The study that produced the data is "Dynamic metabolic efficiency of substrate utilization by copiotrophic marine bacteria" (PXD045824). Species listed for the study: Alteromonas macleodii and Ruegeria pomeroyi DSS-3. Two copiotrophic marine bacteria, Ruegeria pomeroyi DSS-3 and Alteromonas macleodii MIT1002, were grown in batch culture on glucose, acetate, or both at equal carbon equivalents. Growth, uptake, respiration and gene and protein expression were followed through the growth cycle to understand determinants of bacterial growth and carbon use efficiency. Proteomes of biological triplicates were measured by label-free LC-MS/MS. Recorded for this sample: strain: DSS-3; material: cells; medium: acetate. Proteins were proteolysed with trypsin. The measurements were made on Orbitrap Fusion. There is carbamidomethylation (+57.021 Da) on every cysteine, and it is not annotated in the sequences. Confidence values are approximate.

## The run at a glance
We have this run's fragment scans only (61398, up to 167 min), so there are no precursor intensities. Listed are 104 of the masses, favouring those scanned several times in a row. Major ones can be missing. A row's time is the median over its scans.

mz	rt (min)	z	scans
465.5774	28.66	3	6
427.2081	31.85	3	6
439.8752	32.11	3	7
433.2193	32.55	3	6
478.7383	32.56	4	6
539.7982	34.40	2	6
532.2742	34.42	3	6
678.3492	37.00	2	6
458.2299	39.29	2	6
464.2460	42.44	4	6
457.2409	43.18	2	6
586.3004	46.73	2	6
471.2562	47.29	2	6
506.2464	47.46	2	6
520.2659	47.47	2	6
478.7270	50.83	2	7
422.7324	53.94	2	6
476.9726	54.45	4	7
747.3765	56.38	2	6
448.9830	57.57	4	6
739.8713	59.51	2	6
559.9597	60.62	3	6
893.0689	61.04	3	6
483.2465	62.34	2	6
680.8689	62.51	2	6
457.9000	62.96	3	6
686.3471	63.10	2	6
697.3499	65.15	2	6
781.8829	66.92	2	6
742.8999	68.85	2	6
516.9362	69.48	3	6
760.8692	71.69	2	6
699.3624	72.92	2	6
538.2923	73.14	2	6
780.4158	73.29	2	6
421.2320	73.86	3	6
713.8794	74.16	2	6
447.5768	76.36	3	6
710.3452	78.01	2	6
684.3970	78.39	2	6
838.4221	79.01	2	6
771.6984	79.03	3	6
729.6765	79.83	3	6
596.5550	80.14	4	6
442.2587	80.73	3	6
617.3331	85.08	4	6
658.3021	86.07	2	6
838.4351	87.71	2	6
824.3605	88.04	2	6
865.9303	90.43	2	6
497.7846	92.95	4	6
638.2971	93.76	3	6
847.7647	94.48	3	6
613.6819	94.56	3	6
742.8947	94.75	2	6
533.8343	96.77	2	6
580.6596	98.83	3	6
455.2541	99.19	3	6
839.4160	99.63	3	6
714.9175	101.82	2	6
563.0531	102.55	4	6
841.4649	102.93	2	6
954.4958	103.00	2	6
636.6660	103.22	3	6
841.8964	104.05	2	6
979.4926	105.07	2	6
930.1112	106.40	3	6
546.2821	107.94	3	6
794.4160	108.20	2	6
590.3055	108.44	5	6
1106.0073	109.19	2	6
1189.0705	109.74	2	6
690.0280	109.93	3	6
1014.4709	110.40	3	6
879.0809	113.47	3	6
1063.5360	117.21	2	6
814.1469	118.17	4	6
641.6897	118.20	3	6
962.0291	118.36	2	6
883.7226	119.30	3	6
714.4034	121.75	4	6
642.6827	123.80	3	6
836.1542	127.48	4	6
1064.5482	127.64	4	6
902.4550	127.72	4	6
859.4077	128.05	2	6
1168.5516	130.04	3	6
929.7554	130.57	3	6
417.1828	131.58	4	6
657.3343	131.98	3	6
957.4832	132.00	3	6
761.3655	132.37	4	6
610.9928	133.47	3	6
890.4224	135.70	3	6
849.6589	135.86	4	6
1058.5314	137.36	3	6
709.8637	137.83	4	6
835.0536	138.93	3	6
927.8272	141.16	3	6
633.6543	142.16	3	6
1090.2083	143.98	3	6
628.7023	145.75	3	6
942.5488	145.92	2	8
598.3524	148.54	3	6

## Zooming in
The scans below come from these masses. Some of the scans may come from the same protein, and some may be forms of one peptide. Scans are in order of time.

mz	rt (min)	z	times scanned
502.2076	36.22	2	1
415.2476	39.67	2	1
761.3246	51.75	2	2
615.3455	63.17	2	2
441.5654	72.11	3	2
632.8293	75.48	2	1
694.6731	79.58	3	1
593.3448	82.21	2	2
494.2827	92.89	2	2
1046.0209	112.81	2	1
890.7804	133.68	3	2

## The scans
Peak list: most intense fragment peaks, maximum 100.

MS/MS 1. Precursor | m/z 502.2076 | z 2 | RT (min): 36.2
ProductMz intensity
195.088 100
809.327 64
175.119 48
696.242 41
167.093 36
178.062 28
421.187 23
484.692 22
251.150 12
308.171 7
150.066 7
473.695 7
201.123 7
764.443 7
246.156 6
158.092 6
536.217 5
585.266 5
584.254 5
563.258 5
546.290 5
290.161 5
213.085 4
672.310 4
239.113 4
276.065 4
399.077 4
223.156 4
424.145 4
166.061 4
Matched peaks: {"y(1)-NH3": 158.092, "a(2)": 167.093, "y(1)": 175.119, "b(2)": 195.088, "internal HL-CO": 223.156, "internal HL": 251.150, "internal CD": 276.065, "b(3)-H2O": 290.161, "b(3)": 308.171, "y(3)": 421.187, "y(7) 2+": 473.695, "y(4)": 536.217, "y(5)": 696.242, "y(6)": 809.327}
First choice: GHLCDMDR (0.99)
Protein: Aminotransferase, DegT/DnrJ/EryC1/StrS family (SPO2795, Q5LPQ3)

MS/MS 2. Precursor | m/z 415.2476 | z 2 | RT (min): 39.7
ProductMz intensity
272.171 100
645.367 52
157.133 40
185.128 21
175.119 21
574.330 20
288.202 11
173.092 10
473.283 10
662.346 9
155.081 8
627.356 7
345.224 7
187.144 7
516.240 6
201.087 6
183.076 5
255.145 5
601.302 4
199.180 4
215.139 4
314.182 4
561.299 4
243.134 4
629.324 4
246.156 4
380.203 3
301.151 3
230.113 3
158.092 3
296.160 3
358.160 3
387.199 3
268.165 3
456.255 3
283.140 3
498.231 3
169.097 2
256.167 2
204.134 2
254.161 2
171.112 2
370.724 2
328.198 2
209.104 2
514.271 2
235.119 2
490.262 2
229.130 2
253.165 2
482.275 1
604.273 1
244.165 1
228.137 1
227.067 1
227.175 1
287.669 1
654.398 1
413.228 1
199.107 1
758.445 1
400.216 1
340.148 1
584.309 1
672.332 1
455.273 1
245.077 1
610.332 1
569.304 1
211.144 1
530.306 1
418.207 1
Matched peaks: {"internal AT-H2O": 155.081, "a(2)": 157.133, "y(1)-NH3": 158.092, "internal VA": 171.112, "internal AT": 173.092, "y(1)": 175.119, "b(2)": 185.128, "y(2)-NH3": 229.130, "internal TQ": 230.113, "y(2)": 246.156, "b(3)": 256.167, "internal ATQ-H2O": 283.140, "y(5) 2+": 287.669, "internal ATQ": 301.151, "y(6)-H2O 2+": 314.182, "y(3)-NH3": 328.198, "y(3)": 345.224, "y(7)-H2O 2+": 370.724, "internal ATQV": 400.216, "y(4)-H2O": 455.273, "y(4)-NH3": 456.255, "y(4)": 473.283, "y(5)": 574.330, "y(6)-H2O": 627.356, "y(6)": 645.367, "y(7)": 758.445}
First choice: ALATQVAR (0.99)
Protein: Aminotransferase, DegT/DnrJ/EryC1/StrS family (SPO2795, Q5LPQ3)

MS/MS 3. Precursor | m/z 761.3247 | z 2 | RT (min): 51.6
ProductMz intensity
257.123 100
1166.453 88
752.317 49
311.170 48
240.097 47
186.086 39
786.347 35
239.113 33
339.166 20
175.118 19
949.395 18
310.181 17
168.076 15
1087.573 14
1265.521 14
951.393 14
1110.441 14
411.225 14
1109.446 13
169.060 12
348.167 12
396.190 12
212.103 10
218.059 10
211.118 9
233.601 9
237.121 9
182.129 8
Matched peaks: {"b(2)-H2O": 168.076, "b(2)-NH3": 169.060, "b(2)": 186.086, "internal GC": 218.059, "b(3)-H2O": 239.113, "b(3)-NH3": 240.097, "b(3)": 257.123, "y(2)": 310.181, "b(4)-NH3": 339.166, "b(5)-NH3": 396.190, "y(3)": 411.225, "parent-H2O 2+": 752.317, "y(6)": 786.347, "y(7)": 949.395, "y(8)": 1109.446, "y(8) 13C": 1110.441, "y(9)": 1166.453, "y(10)": 1265.521}
First choice: QGAVGCYSCQTYK (0.99)
Protein: Aminotransferase, DegT/DnrJ/EryC1/StrS family (SPO2795, Q5LPQ3)

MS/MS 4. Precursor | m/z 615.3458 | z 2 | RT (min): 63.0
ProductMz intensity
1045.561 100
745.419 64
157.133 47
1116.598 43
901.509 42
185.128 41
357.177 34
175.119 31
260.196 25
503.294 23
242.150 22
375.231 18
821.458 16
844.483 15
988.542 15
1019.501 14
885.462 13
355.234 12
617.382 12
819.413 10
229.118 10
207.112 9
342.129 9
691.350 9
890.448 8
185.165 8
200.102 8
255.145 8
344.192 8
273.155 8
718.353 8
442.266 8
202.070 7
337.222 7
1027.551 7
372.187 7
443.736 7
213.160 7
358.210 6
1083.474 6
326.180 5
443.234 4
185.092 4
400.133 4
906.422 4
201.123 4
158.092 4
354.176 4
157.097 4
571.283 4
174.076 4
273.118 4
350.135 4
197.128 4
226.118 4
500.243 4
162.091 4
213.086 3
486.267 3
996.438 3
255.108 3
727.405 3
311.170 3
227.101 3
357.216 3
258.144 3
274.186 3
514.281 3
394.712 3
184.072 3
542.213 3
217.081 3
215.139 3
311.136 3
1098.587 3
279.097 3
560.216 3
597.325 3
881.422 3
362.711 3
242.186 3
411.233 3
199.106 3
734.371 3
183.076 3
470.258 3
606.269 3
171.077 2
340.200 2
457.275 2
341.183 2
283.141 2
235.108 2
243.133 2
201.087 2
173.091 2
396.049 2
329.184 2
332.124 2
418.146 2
Matched peaks: {"internal GV": 157.097, "a(2)": 157.133, "y(1)-NH3": 158.092, "y(1)": 175.119, "b(2)": 185.128, "internal TV": 201.123, "internal EI-CO": 215.139, "internal VE": 229.118, "b(3)": 242.150, "internal EI": 243.133, "internal AGSG": 273.118, "y(2)": 274.186, "b(4)-H2O": 311.170, "b(4)": 329.184, "y(3)-NH3": 358.210, "y(3)": 375.231, "internal IQTV": 442.266, "internal VEIQ": 470.258, "y(4)-NH3": 486.267, "y(4)": 503.294, "y(10)-H2O 2+": 514.281, "b(8)": 727.405, "y(6)": 745.419, "y(7)": 844.483, "y(8)": 901.509, "y(9)": 988.542, "y(10)-H2O": 1027.551, "y(10)": 1045.561, "y(11)-H2O": 1098.587, "y(11)": 1116.598}
First choice: IAGSGVEIQTVR (0.99)
Protein: DNA-binding response regulator (SPO0187, Q5LWY3)

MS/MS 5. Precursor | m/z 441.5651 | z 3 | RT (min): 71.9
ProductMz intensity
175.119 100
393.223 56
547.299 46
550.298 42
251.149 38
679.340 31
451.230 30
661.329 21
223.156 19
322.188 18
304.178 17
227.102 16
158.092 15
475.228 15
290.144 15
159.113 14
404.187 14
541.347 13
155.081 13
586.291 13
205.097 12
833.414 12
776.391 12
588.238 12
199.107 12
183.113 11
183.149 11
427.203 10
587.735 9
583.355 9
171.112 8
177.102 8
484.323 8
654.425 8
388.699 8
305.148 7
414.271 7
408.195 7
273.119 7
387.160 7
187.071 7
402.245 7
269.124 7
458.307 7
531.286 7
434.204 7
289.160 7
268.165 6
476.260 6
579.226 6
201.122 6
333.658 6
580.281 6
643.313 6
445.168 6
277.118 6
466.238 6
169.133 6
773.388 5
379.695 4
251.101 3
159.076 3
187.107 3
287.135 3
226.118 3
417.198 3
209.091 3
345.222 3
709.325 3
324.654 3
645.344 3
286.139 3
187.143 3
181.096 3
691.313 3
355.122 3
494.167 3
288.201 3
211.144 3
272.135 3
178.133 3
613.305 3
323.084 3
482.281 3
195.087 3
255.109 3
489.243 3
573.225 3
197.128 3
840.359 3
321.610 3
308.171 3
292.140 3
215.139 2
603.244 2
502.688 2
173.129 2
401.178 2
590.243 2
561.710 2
Matched peaks: {"internal PG": 155.081, "y(1)-NH3": 158.092, "y(1)": 175.119, "internal PE-CO": 199.107, "internal PE-H2O": 209.091, "a(2)": 223.156, "y(3) 2+": 226.118, "internal PE": 227.102, "b(2)": 251.149, "internal FE": 277.118, "y(2)-NH3": 287.135, "b(3)-H2O": 304.178, "b(3)": 322.188, "y(6)-H2O 2+": 379.695, "y(6) 2+": 388.699, "b(4)": 393.223, "y(3)-NH3": 434.204, "y(3)": 451.230, "b(6)": 547.299, "y(4)": 550.298, "y(5)-H2O": 661.329, "y(5)": 679.340, "b(8)": 773.388, "y(6)": 776.391, "y(7)": 833.414}
First choice: HLAAPGPEVFER (0.99)
Protein: Aminotransferase, DegT/DnrJ/EryC1/StrS family (SPO2795, Q5LPQ3)

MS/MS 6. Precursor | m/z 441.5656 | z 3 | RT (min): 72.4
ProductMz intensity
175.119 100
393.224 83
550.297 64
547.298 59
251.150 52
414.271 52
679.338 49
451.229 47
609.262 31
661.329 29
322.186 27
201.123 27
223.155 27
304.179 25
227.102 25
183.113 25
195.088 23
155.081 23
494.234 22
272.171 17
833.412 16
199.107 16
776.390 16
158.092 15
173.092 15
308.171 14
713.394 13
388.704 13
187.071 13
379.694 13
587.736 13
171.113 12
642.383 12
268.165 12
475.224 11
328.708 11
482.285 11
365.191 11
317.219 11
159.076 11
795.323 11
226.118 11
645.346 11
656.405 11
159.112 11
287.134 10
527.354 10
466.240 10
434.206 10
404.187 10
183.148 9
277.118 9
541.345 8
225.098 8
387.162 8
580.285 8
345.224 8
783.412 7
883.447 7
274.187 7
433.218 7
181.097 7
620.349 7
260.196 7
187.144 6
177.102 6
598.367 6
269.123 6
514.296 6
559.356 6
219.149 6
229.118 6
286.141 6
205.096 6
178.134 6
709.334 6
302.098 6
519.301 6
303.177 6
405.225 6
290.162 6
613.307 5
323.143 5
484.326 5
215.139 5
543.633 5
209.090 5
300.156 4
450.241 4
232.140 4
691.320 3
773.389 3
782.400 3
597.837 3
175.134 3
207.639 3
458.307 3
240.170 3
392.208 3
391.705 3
Same precursor as scan 5 and at about the same time. Shared peaks include scan 5's b(8), y(1), y(3), y(3) 2+, y(4), y(5), y(6) and y(7).
Matched peaks: {"internal PG": 155.081, "y(1)-NH3": 158.092, "y(1)": 175.119, "internal PE-CO": 199.107, "internal EV-CO": 201.123, "internal PE-H2O": 209.090, "a(2)": 223.155, "y(3) 2+": 226.118, "internal PE": 227.102, "internal EV": 229.118, "b(2)": 251.150, "internal FE": 277.118, "y(2)-NH3": 287.134, "b(3)-H2O": 304.179, "b(3)": 322.186, "y(6)-H2O 2+": 379.694, "b(4)": 393.224, "y(3)-H2O": 433.218, "y(3)-NH3": 434.206, "y(3)": 451.229, "a(6)": 519.301, "b(6)": 547.298, "y(4)": 550.297, "y(5)-H2O": 661.329, "y(5)": 679.338, "b(8)": 773.389, "y(6)": 776.390, "y(7)": 833.412}
First choice: HLAAPGPEVFER (0.99)
Protein: Aminotransferase, DegT/DnrJ/EryC1/StrS family (SPO2795, Q5LPQ3)
Another precursor seems to contribute: ANHLEPGAGHYGIFAGR [z=4] - y(2) 232.140, y(3) 303.177, b(3) 323.143, y(6) 620.349, y(7) 783.412

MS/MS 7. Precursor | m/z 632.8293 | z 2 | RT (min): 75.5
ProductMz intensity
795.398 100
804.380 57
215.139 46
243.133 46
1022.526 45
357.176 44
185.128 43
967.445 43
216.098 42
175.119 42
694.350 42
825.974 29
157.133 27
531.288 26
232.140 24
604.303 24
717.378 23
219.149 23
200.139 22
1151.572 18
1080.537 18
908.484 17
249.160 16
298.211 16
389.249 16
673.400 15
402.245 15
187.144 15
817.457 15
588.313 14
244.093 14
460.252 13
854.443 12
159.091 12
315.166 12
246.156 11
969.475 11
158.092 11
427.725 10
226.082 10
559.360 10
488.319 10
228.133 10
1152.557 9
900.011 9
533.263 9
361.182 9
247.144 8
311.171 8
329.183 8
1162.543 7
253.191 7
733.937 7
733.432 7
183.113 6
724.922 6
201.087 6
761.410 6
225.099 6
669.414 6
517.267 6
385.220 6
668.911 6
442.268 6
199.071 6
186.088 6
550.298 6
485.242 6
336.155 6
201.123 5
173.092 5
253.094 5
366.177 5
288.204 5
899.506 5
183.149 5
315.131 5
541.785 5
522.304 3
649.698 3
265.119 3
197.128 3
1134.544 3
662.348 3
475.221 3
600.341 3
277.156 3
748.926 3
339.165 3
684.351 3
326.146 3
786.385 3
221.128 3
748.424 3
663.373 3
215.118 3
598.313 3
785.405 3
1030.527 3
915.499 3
Matched peaks: {"a(2)": 157.133, "y(1)-NH3": 158.092, "y(1)": 175.119, "b(2)": 185.128, "b(3)": 298.211, "internal ADQ": 315.131, "y(3)-NH3": 385.220, "y(3)": 402.245, "y(8)-H2O 2+": 475.221, "y(4)": 517.267, "y(5)": 588.313, "y(7)-H2O": 786.385, "y(7)": 804.380, "y(8)": 967.445, "y(9)": 1080.537, "y(10)-NH3": 1134.544, "y(10)": 1151.572}
First choice: LALYSEADQVR (0.99)
Protein: Sugar ABC transporter, permease protein (SPO1838, Q5LSD0)
Another precursor seems to contribute: IENITYAVEGR [z=2] - y(2) 232.140, b(2) 243.133, b(3) 357.176, y(3) 361.182, y(4) 460.252, y(5) 531.288, y(6) 694.350, y(7) 795.398, y(8) 908.484, y(9) 1022.526

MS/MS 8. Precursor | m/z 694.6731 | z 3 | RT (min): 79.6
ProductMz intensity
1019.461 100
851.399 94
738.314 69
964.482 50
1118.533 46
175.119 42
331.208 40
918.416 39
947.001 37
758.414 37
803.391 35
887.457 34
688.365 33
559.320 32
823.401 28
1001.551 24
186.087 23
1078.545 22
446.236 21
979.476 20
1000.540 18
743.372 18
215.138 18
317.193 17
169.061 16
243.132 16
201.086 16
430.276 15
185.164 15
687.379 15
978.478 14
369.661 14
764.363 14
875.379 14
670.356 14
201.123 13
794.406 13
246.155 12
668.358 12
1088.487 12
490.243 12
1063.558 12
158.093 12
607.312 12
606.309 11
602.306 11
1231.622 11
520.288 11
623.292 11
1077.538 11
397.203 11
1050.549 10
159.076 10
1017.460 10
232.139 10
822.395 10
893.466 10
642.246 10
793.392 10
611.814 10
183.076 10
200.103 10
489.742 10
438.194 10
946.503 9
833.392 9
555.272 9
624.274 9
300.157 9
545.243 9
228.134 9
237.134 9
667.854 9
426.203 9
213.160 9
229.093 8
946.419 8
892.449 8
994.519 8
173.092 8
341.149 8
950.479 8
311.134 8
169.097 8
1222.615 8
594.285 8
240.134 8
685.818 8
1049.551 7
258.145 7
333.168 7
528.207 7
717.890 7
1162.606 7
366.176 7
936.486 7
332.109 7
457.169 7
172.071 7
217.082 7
Matched peaks: {"y(1)-NH3": 158.093, "y(1)": 175.119, "internal LV-CO": 185.164, "internal VT": 201.123, "internal LV": 213.160, "internal EI-CO": 215.138, "internal TD": 217.082, "internal GGL": 228.134, "b(2)": 237.134, "internal EI": 243.132, "y(2)": 246.155, "y(3)": 317.193, "internal TDD": 332.109, "b(3)-H2O": 333.168, "b(7) 2+": 341.149, "b(8) 2+": 369.661, "b(9) 2+": 426.203, "y(4)": 430.276, "y(5)": 559.320, "y(11)-H2O 2+": 607.312, "b(6)": 624.274, "y(6)-H2O": 670.356, "y(6)": 688.365, "b(8)": 738.314, "y(7)": 803.391, "a(9)": 823.401, "b(9)-H2O": 833.392, "b(9)": 851.399, "y(8)": 918.416, "a(10)": 936.486, "b(10)": 964.482, "y(9)": 1019.461, "b(11)": 1063.558, "y(10)": 1118.533, "y(11)": 1231.622}
First choice: HVNSGEGGLLVTDDEEIAAR (0.99)
Protein: Aminotransferase, DegT/DnrJ/EryC1/StrS family (SPO2795, Q5LPQ3)

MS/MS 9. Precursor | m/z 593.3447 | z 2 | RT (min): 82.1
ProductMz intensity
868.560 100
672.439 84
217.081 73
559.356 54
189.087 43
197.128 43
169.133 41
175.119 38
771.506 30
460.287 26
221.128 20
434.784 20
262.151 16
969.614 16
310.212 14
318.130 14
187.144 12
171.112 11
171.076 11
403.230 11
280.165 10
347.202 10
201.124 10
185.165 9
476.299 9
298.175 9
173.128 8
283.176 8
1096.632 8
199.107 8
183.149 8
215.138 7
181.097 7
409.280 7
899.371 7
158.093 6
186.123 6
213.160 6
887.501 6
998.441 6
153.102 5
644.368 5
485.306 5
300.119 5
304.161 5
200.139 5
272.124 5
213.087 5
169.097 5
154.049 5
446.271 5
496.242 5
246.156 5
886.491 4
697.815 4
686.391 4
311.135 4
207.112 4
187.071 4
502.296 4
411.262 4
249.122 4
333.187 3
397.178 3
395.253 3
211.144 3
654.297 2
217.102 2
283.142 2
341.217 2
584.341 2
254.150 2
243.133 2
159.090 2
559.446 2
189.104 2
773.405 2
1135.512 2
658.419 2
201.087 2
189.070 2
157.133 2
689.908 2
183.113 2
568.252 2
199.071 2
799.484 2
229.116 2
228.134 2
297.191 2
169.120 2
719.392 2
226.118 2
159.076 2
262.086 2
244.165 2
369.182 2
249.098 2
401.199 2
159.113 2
Matched peaks: {"y(1)-NH3": 158.093, "internal PV-CO": 169.133, "internal TP-CO": 171.112, "y(1)": 175.119, "internal TP-H2O": 181.097, "internal VI-CO": 185.165, "internal LT-CO": 187.144, "a(2)": 189.087, "internal PV": 197.128, "b(2)-H2O": 199.071, "internal TP": 199.107, "internal VI": 213.160, "internal LT": 215.138, "b(2)": 217.081, "y(2)": 246.156, "internal TPV-H2O": 280.165, "internal TPV": 298.175, "b(3)-H2O": 300.119, "internal PVI": 310.212, "b(3)": 318.130, "y(3)": 347.202, "internal PVIV": 409.280, "internal TPVI": 411.262, "y(8) 2+": 434.784, "y(4)": 460.287, "y(9)-H2O 2+": 476.299, "y(9) 2+": 485.306, "b(5)-H2O": 496.242, "y(5)": 559.356, "parent-H2O 2+": 584.341, "y(6)": 672.439, "y(7)": 771.506, "y(8)": 868.560, "y(9)": 969.614}
First choice: SETPVIVLTAR (0.99)
Protein: DNA-binding response regulator (SPO0187, Q5LWY3)

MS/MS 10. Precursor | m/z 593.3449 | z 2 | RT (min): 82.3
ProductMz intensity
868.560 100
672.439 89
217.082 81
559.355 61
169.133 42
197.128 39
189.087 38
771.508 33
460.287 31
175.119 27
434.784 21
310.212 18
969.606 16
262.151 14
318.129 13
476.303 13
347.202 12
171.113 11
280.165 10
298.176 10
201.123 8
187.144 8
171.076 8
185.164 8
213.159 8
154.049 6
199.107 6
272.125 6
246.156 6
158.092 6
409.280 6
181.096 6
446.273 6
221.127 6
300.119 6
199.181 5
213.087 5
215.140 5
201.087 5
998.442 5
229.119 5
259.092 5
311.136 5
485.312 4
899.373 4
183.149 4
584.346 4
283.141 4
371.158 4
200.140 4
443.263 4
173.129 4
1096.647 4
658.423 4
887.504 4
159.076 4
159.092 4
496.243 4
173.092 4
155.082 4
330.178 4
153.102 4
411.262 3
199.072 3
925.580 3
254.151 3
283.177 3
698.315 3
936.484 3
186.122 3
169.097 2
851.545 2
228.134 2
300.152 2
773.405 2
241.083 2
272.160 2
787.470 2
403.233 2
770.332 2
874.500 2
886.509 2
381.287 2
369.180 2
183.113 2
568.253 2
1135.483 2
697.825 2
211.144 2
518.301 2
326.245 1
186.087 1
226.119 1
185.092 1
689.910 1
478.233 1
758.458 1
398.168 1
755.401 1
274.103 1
Same precursor as scan 9 and at about the same time. The peaks in common include scan 9's y(4), y(5), y(6), y(7), y(8), y(8) 2+, y(9) and y(9) 2+.
Matched peaks: {"internal TA-H2O": 155.082, "y(1)-NH3": 158.092, "internal PV-CO": 169.133, "internal TP-CO": 171.113, "internal TA": 173.092, "y(1)": 175.119, "internal TP-H2O": 181.096, "internal VI-CO": 185.164, "internal LT-CO": 187.144, "a(2)": 189.087, "internal PV": 197.128, "b(2)-H2O": 199.072, "internal TP": 199.107, "internal VI": 213.159, "internal LT": 215.140, "b(2)": 217.082, "y(2)": 246.156, "internal TPV-H2O": 280.165, "internal TPV": 298.176, "b(3)-H2O": 300.119, "internal PVI": 310.212, "b(3)": 318.129, "internal IVL": 326.245, "y(3)-NH3": 330.178, "y(3)": 347.202, "internal PVIV": 409.280, "internal TPVI": 411.262, "y(8) 2+": 434.784, "y(4)-NH3": 443.263, "y(4)": 460.287, "y(9)-H2O 2+": 476.303, "y(9) 2+": 485.312, "b(5)-H2O": 496.243, "y(5)": 559.355, "y(6)": 672.439, "y(7)": 771.508, "y(8)": 868.560, "y(9)": 969.606}
First choice: SETPVIVLTAR (0.99)
Protein: DNA-binding response regulator (SPO0187, Q5LWY3)

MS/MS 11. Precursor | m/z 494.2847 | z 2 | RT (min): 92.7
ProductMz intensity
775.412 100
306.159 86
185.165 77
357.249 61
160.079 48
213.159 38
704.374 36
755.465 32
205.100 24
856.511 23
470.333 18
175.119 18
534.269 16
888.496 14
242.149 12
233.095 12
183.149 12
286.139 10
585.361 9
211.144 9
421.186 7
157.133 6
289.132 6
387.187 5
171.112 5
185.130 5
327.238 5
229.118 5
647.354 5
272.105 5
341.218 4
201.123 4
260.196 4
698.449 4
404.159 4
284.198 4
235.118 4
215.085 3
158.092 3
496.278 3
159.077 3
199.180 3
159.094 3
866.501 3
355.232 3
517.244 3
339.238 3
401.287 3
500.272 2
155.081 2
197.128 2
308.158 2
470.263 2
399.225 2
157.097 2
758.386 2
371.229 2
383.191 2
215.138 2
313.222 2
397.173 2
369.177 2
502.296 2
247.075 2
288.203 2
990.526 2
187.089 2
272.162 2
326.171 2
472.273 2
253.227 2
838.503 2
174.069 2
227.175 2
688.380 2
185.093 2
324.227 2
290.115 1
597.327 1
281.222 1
Matched peaks: {"internal LA-CO": 157.133, "y(1)-NH3": 158.092, "internal GI": 171.112, "y(1)": 175.119, "internal LA": 185.130, "a(2)": 185.165, "internal II-CO": 199.180, "internal ID-CO": 201.123, "b(2)": 213.159, "internal II": 227.175, "internal ID": 229.118, "internal LAG": 242.149, "internal DM": 247.075, "b(3)": 284.198, "y(2)-NH3": 289.132, "y(2)": 306.159, "a(4)": 313.222, "b(4)": 341.218, "internal LAGI": 355.232, "internal GIID": 399.225, "y(3)-NH3": 404.159, "y(3)": 421.186, "y(4)-NH3": 517.244, "y(4)": 534.269, "y(5)": 647.354, "y(6)": 704.374, "y(7)-NH3": 758.386, "y(7)": 775.412, "y(8)": 888.496}
First choice: VLAGIIDMR (0.99)
Protein: Aminotransferase, DegT/DnrJ/EryC1/StrS family (SPO2795, Q5LPQ3)
Another precursor seems to contribute: MTGLDLPIK [z=2] - b(2) 233.095, y(2) 260.196, b(3) 290.115, y(3) 357.249, y(4) 470.333, y(5) 585.361, y(7) 755.465, y(8) 856.511

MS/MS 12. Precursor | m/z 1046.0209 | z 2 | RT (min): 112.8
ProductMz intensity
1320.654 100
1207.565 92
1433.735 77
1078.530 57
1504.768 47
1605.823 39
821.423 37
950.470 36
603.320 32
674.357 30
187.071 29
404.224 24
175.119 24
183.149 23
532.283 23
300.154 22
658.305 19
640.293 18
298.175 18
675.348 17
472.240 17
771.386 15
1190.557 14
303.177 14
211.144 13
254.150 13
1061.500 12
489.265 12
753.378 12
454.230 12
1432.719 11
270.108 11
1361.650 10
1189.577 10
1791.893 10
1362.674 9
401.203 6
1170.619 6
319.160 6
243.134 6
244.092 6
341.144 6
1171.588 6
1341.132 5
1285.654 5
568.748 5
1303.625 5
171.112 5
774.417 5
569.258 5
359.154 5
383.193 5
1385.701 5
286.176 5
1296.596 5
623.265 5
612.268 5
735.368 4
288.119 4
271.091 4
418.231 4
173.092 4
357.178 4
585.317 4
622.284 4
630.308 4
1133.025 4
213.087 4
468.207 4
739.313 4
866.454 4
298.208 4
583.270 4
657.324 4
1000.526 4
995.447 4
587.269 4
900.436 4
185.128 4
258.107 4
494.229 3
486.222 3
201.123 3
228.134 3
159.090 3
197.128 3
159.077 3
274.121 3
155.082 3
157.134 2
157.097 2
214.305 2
Matched peaks: {"internal TA-H2O": 155.082, "internal AL-CO": 157.134, "a(2)": 159.077, "internal LG": 171.112, "internal TA": 173.092, "y(1)": 175.119, "internal AL": 185.128, "b(2)": 187.071, "internal EL": 243.134, "internal EQ": 258.107, "internal GET-H2O": 270.108, "internal TAL": 286.176, "internal GET": 288.119, "b(3)": 300.154, "y(3)": 303.177, "b(4)": 357.178, "internal GETA": 359.154, "internal LGET": 401.203, "y(4)": 404.224, "b(5)-H2O": 468.207, "b(5)": 486.222, "y(5)": 532.283, "b(6)-H2O": 569.258, "y(6)-H2O": 585.317, "b(6)": 587.269, "y(6)": 603.320, "a(7)": 630.308, "b(7)-H2O": 640.293, "y(7)-NH3": 657.324, "b(7)": 658.305, "y(7)": 674.357, "b(8)-H2O": 753.378, "b(8)": 771.386, "y(8)": 821.423, "b(9)-H2O": 866.454, "y(9)": 950.470, "y(10)-NH3": 1061.500, "y(10)": 1078.530, "y(11)-NH3": 1190.557, "y(11)": 1207.565, "y(12)-NH3": 1303.625, "y(12)": 1320.654, "y(13)": 1433.735, "y(14)": 1504.768, "y(15)": 1605.823, "y(17)": 1791.893}
First choice: GELGETALLEQEFAAQTGAR (0.99)
Protein: Aminotransferase, DegT/DnrJ/EryC1/StrS family (SPO2795, Q5LPQ3)

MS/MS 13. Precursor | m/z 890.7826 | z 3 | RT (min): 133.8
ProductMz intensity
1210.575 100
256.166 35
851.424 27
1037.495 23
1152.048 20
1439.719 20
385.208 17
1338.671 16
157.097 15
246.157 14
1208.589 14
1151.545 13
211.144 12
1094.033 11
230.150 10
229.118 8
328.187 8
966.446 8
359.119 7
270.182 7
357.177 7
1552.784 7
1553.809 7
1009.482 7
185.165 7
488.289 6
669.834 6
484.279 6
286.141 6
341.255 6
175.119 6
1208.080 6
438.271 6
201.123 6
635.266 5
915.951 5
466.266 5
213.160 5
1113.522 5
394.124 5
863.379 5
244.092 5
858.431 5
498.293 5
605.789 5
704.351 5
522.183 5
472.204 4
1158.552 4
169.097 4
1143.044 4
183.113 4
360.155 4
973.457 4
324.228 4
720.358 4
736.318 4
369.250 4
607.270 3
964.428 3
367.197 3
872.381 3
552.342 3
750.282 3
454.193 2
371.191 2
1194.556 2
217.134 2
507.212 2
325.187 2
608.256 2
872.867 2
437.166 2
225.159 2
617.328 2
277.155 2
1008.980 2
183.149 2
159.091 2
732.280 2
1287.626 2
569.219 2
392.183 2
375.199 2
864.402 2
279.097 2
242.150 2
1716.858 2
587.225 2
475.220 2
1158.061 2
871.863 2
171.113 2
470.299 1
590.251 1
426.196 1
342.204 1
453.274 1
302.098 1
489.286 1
Matched peaks: {"b(2)": 157.097, "internal LG": 171.113, "y(1)": 175.119, "internal VL-CO": 185.165, "internal LD-CO": 201.123, "internal VL": 213.160, "internal LD": 229.118, "internal TK": 230.150, "internal LGA": 242.150, "internal GAD": 244.092, "y(2)": 246.157, "b(3)": 256.166, "internal GVL": 270.182, "internal YL": 277.155, "internal DY": 279.097, "internal DLG": 286.141, "internal ADD": 302.098, "internal VLD": 328.187, "a(4)": 341.255, "internal LDL": 342.204, "internal DLGA": 357.177, "internal GADD": 359.119, "internal PFD": 360.155, "b(4)": 369.250, "y(3)": 375.199, "internal GVLD": 385.208, "internal DYL": 392.183, "internal DDY": 394.124, "b(5)-H2O": 466.266, "y(8)-NH3 2+": 475.220, "b(5)": 484.279, "y(4)": 488.289, "internal DDYL": 507.212, "y(10) 2+": 605.789, "y(5)": 617.328, "y(11) 2+": 669.834, "y(6)": 704.351, "y(12) 2+": 720.358, "y(7)": 851.424, "y(14) 2+": 858.431, "y(15) 2+": 915.951, "y(8)": 966.446, "y(16) 2+": 973.457, "y(17) 2+": 1008.980, "y(18) 2+": 1037.495, "y(19) 2+": 1094.033, "y(9)": 1113.522, "y(20)-NH3 2+": 1143.044, "y(20) 2+": 1151.545, "y(20) 2+ 13C": 1152.048, "y(21) 2+": 1208.080, "y(21) 2+ 13C": 1208.589, "y(10)": 1210.575, "y(11)": 1338.671, "y(12)": 1439.719, "y(13)": 1552.784}
First choice: VGVLDLGADDYLTKPFDFSELEAR (0.99)
Protein: DNA-binding response regulator (SPO0187, Q5LWY3)

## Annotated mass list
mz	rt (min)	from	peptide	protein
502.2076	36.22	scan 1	GHLCDMDR	Aminotransferase, DegT/DnrJ/EryC1/StrS family (Q5LPQ3)
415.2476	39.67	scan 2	ALATQVAR	Aminotransferase, DegT/DnrJ/EryC1/StrS family (Q5LPQ3)
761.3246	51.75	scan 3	QGAVGCYSCQTYK	Aminotransferase, DegT/DnrJ/EryC1/StrS family (Q5LPQ3)
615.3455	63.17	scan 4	IAGSGVEIQTVR	DNA-binding response regulator (Q5LWY3)
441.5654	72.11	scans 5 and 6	HLAAPGPEVFER	Aminotransferase, DegT/DnrJ/EryC1/StrS family (Q5LPQ3)
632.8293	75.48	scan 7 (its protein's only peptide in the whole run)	LALYSEADQVR	Sugar ABC transporter, permease protein (Q5LSD0) (rests on one peptide)
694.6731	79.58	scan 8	HVNSGEGGLLVTDDEEIAAR	Aminotransferase, DegT/DnrJ/EryC1/StrS family (Q5LPQ3)
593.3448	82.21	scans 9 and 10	SETPVIVLTAR	DNA-binding response regulator (Q5LWY3)
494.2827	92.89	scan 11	VLAGIIDMR	Aminotransferase, DegT/DnrJ/EryC1/StrS family (Q5LPQ3)
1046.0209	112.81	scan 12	GELGETALLEQEFAAQTGAR	Aminotransferase, DegT/DnrJ/EryC1/StrS family (Q5LPQ3)
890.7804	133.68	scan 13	VGVLDLGADDYLTKPFDFSELEAR	DNA-binding response regulator (Q5LWY3)

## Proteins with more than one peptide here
- Scans 1, 2, 3, 5, 6, 8, 11 and 12: 7 peptides of Aminotransferase, DegT/DnrJ/EryC1/StrS family (SPO2795, Q5LPQ3). These scans cover residues 40-59, 140-147, 179-211, 225-236, 262-269 and 361-369 of its 396 residues.
- Scans 4, 9, 10 and 13: 3 peptides of DNA-binding response regulator (SPO0187, Q5LWY3). These scans cover residues 71-81, 88-111 and 201-212 of its 221 residues.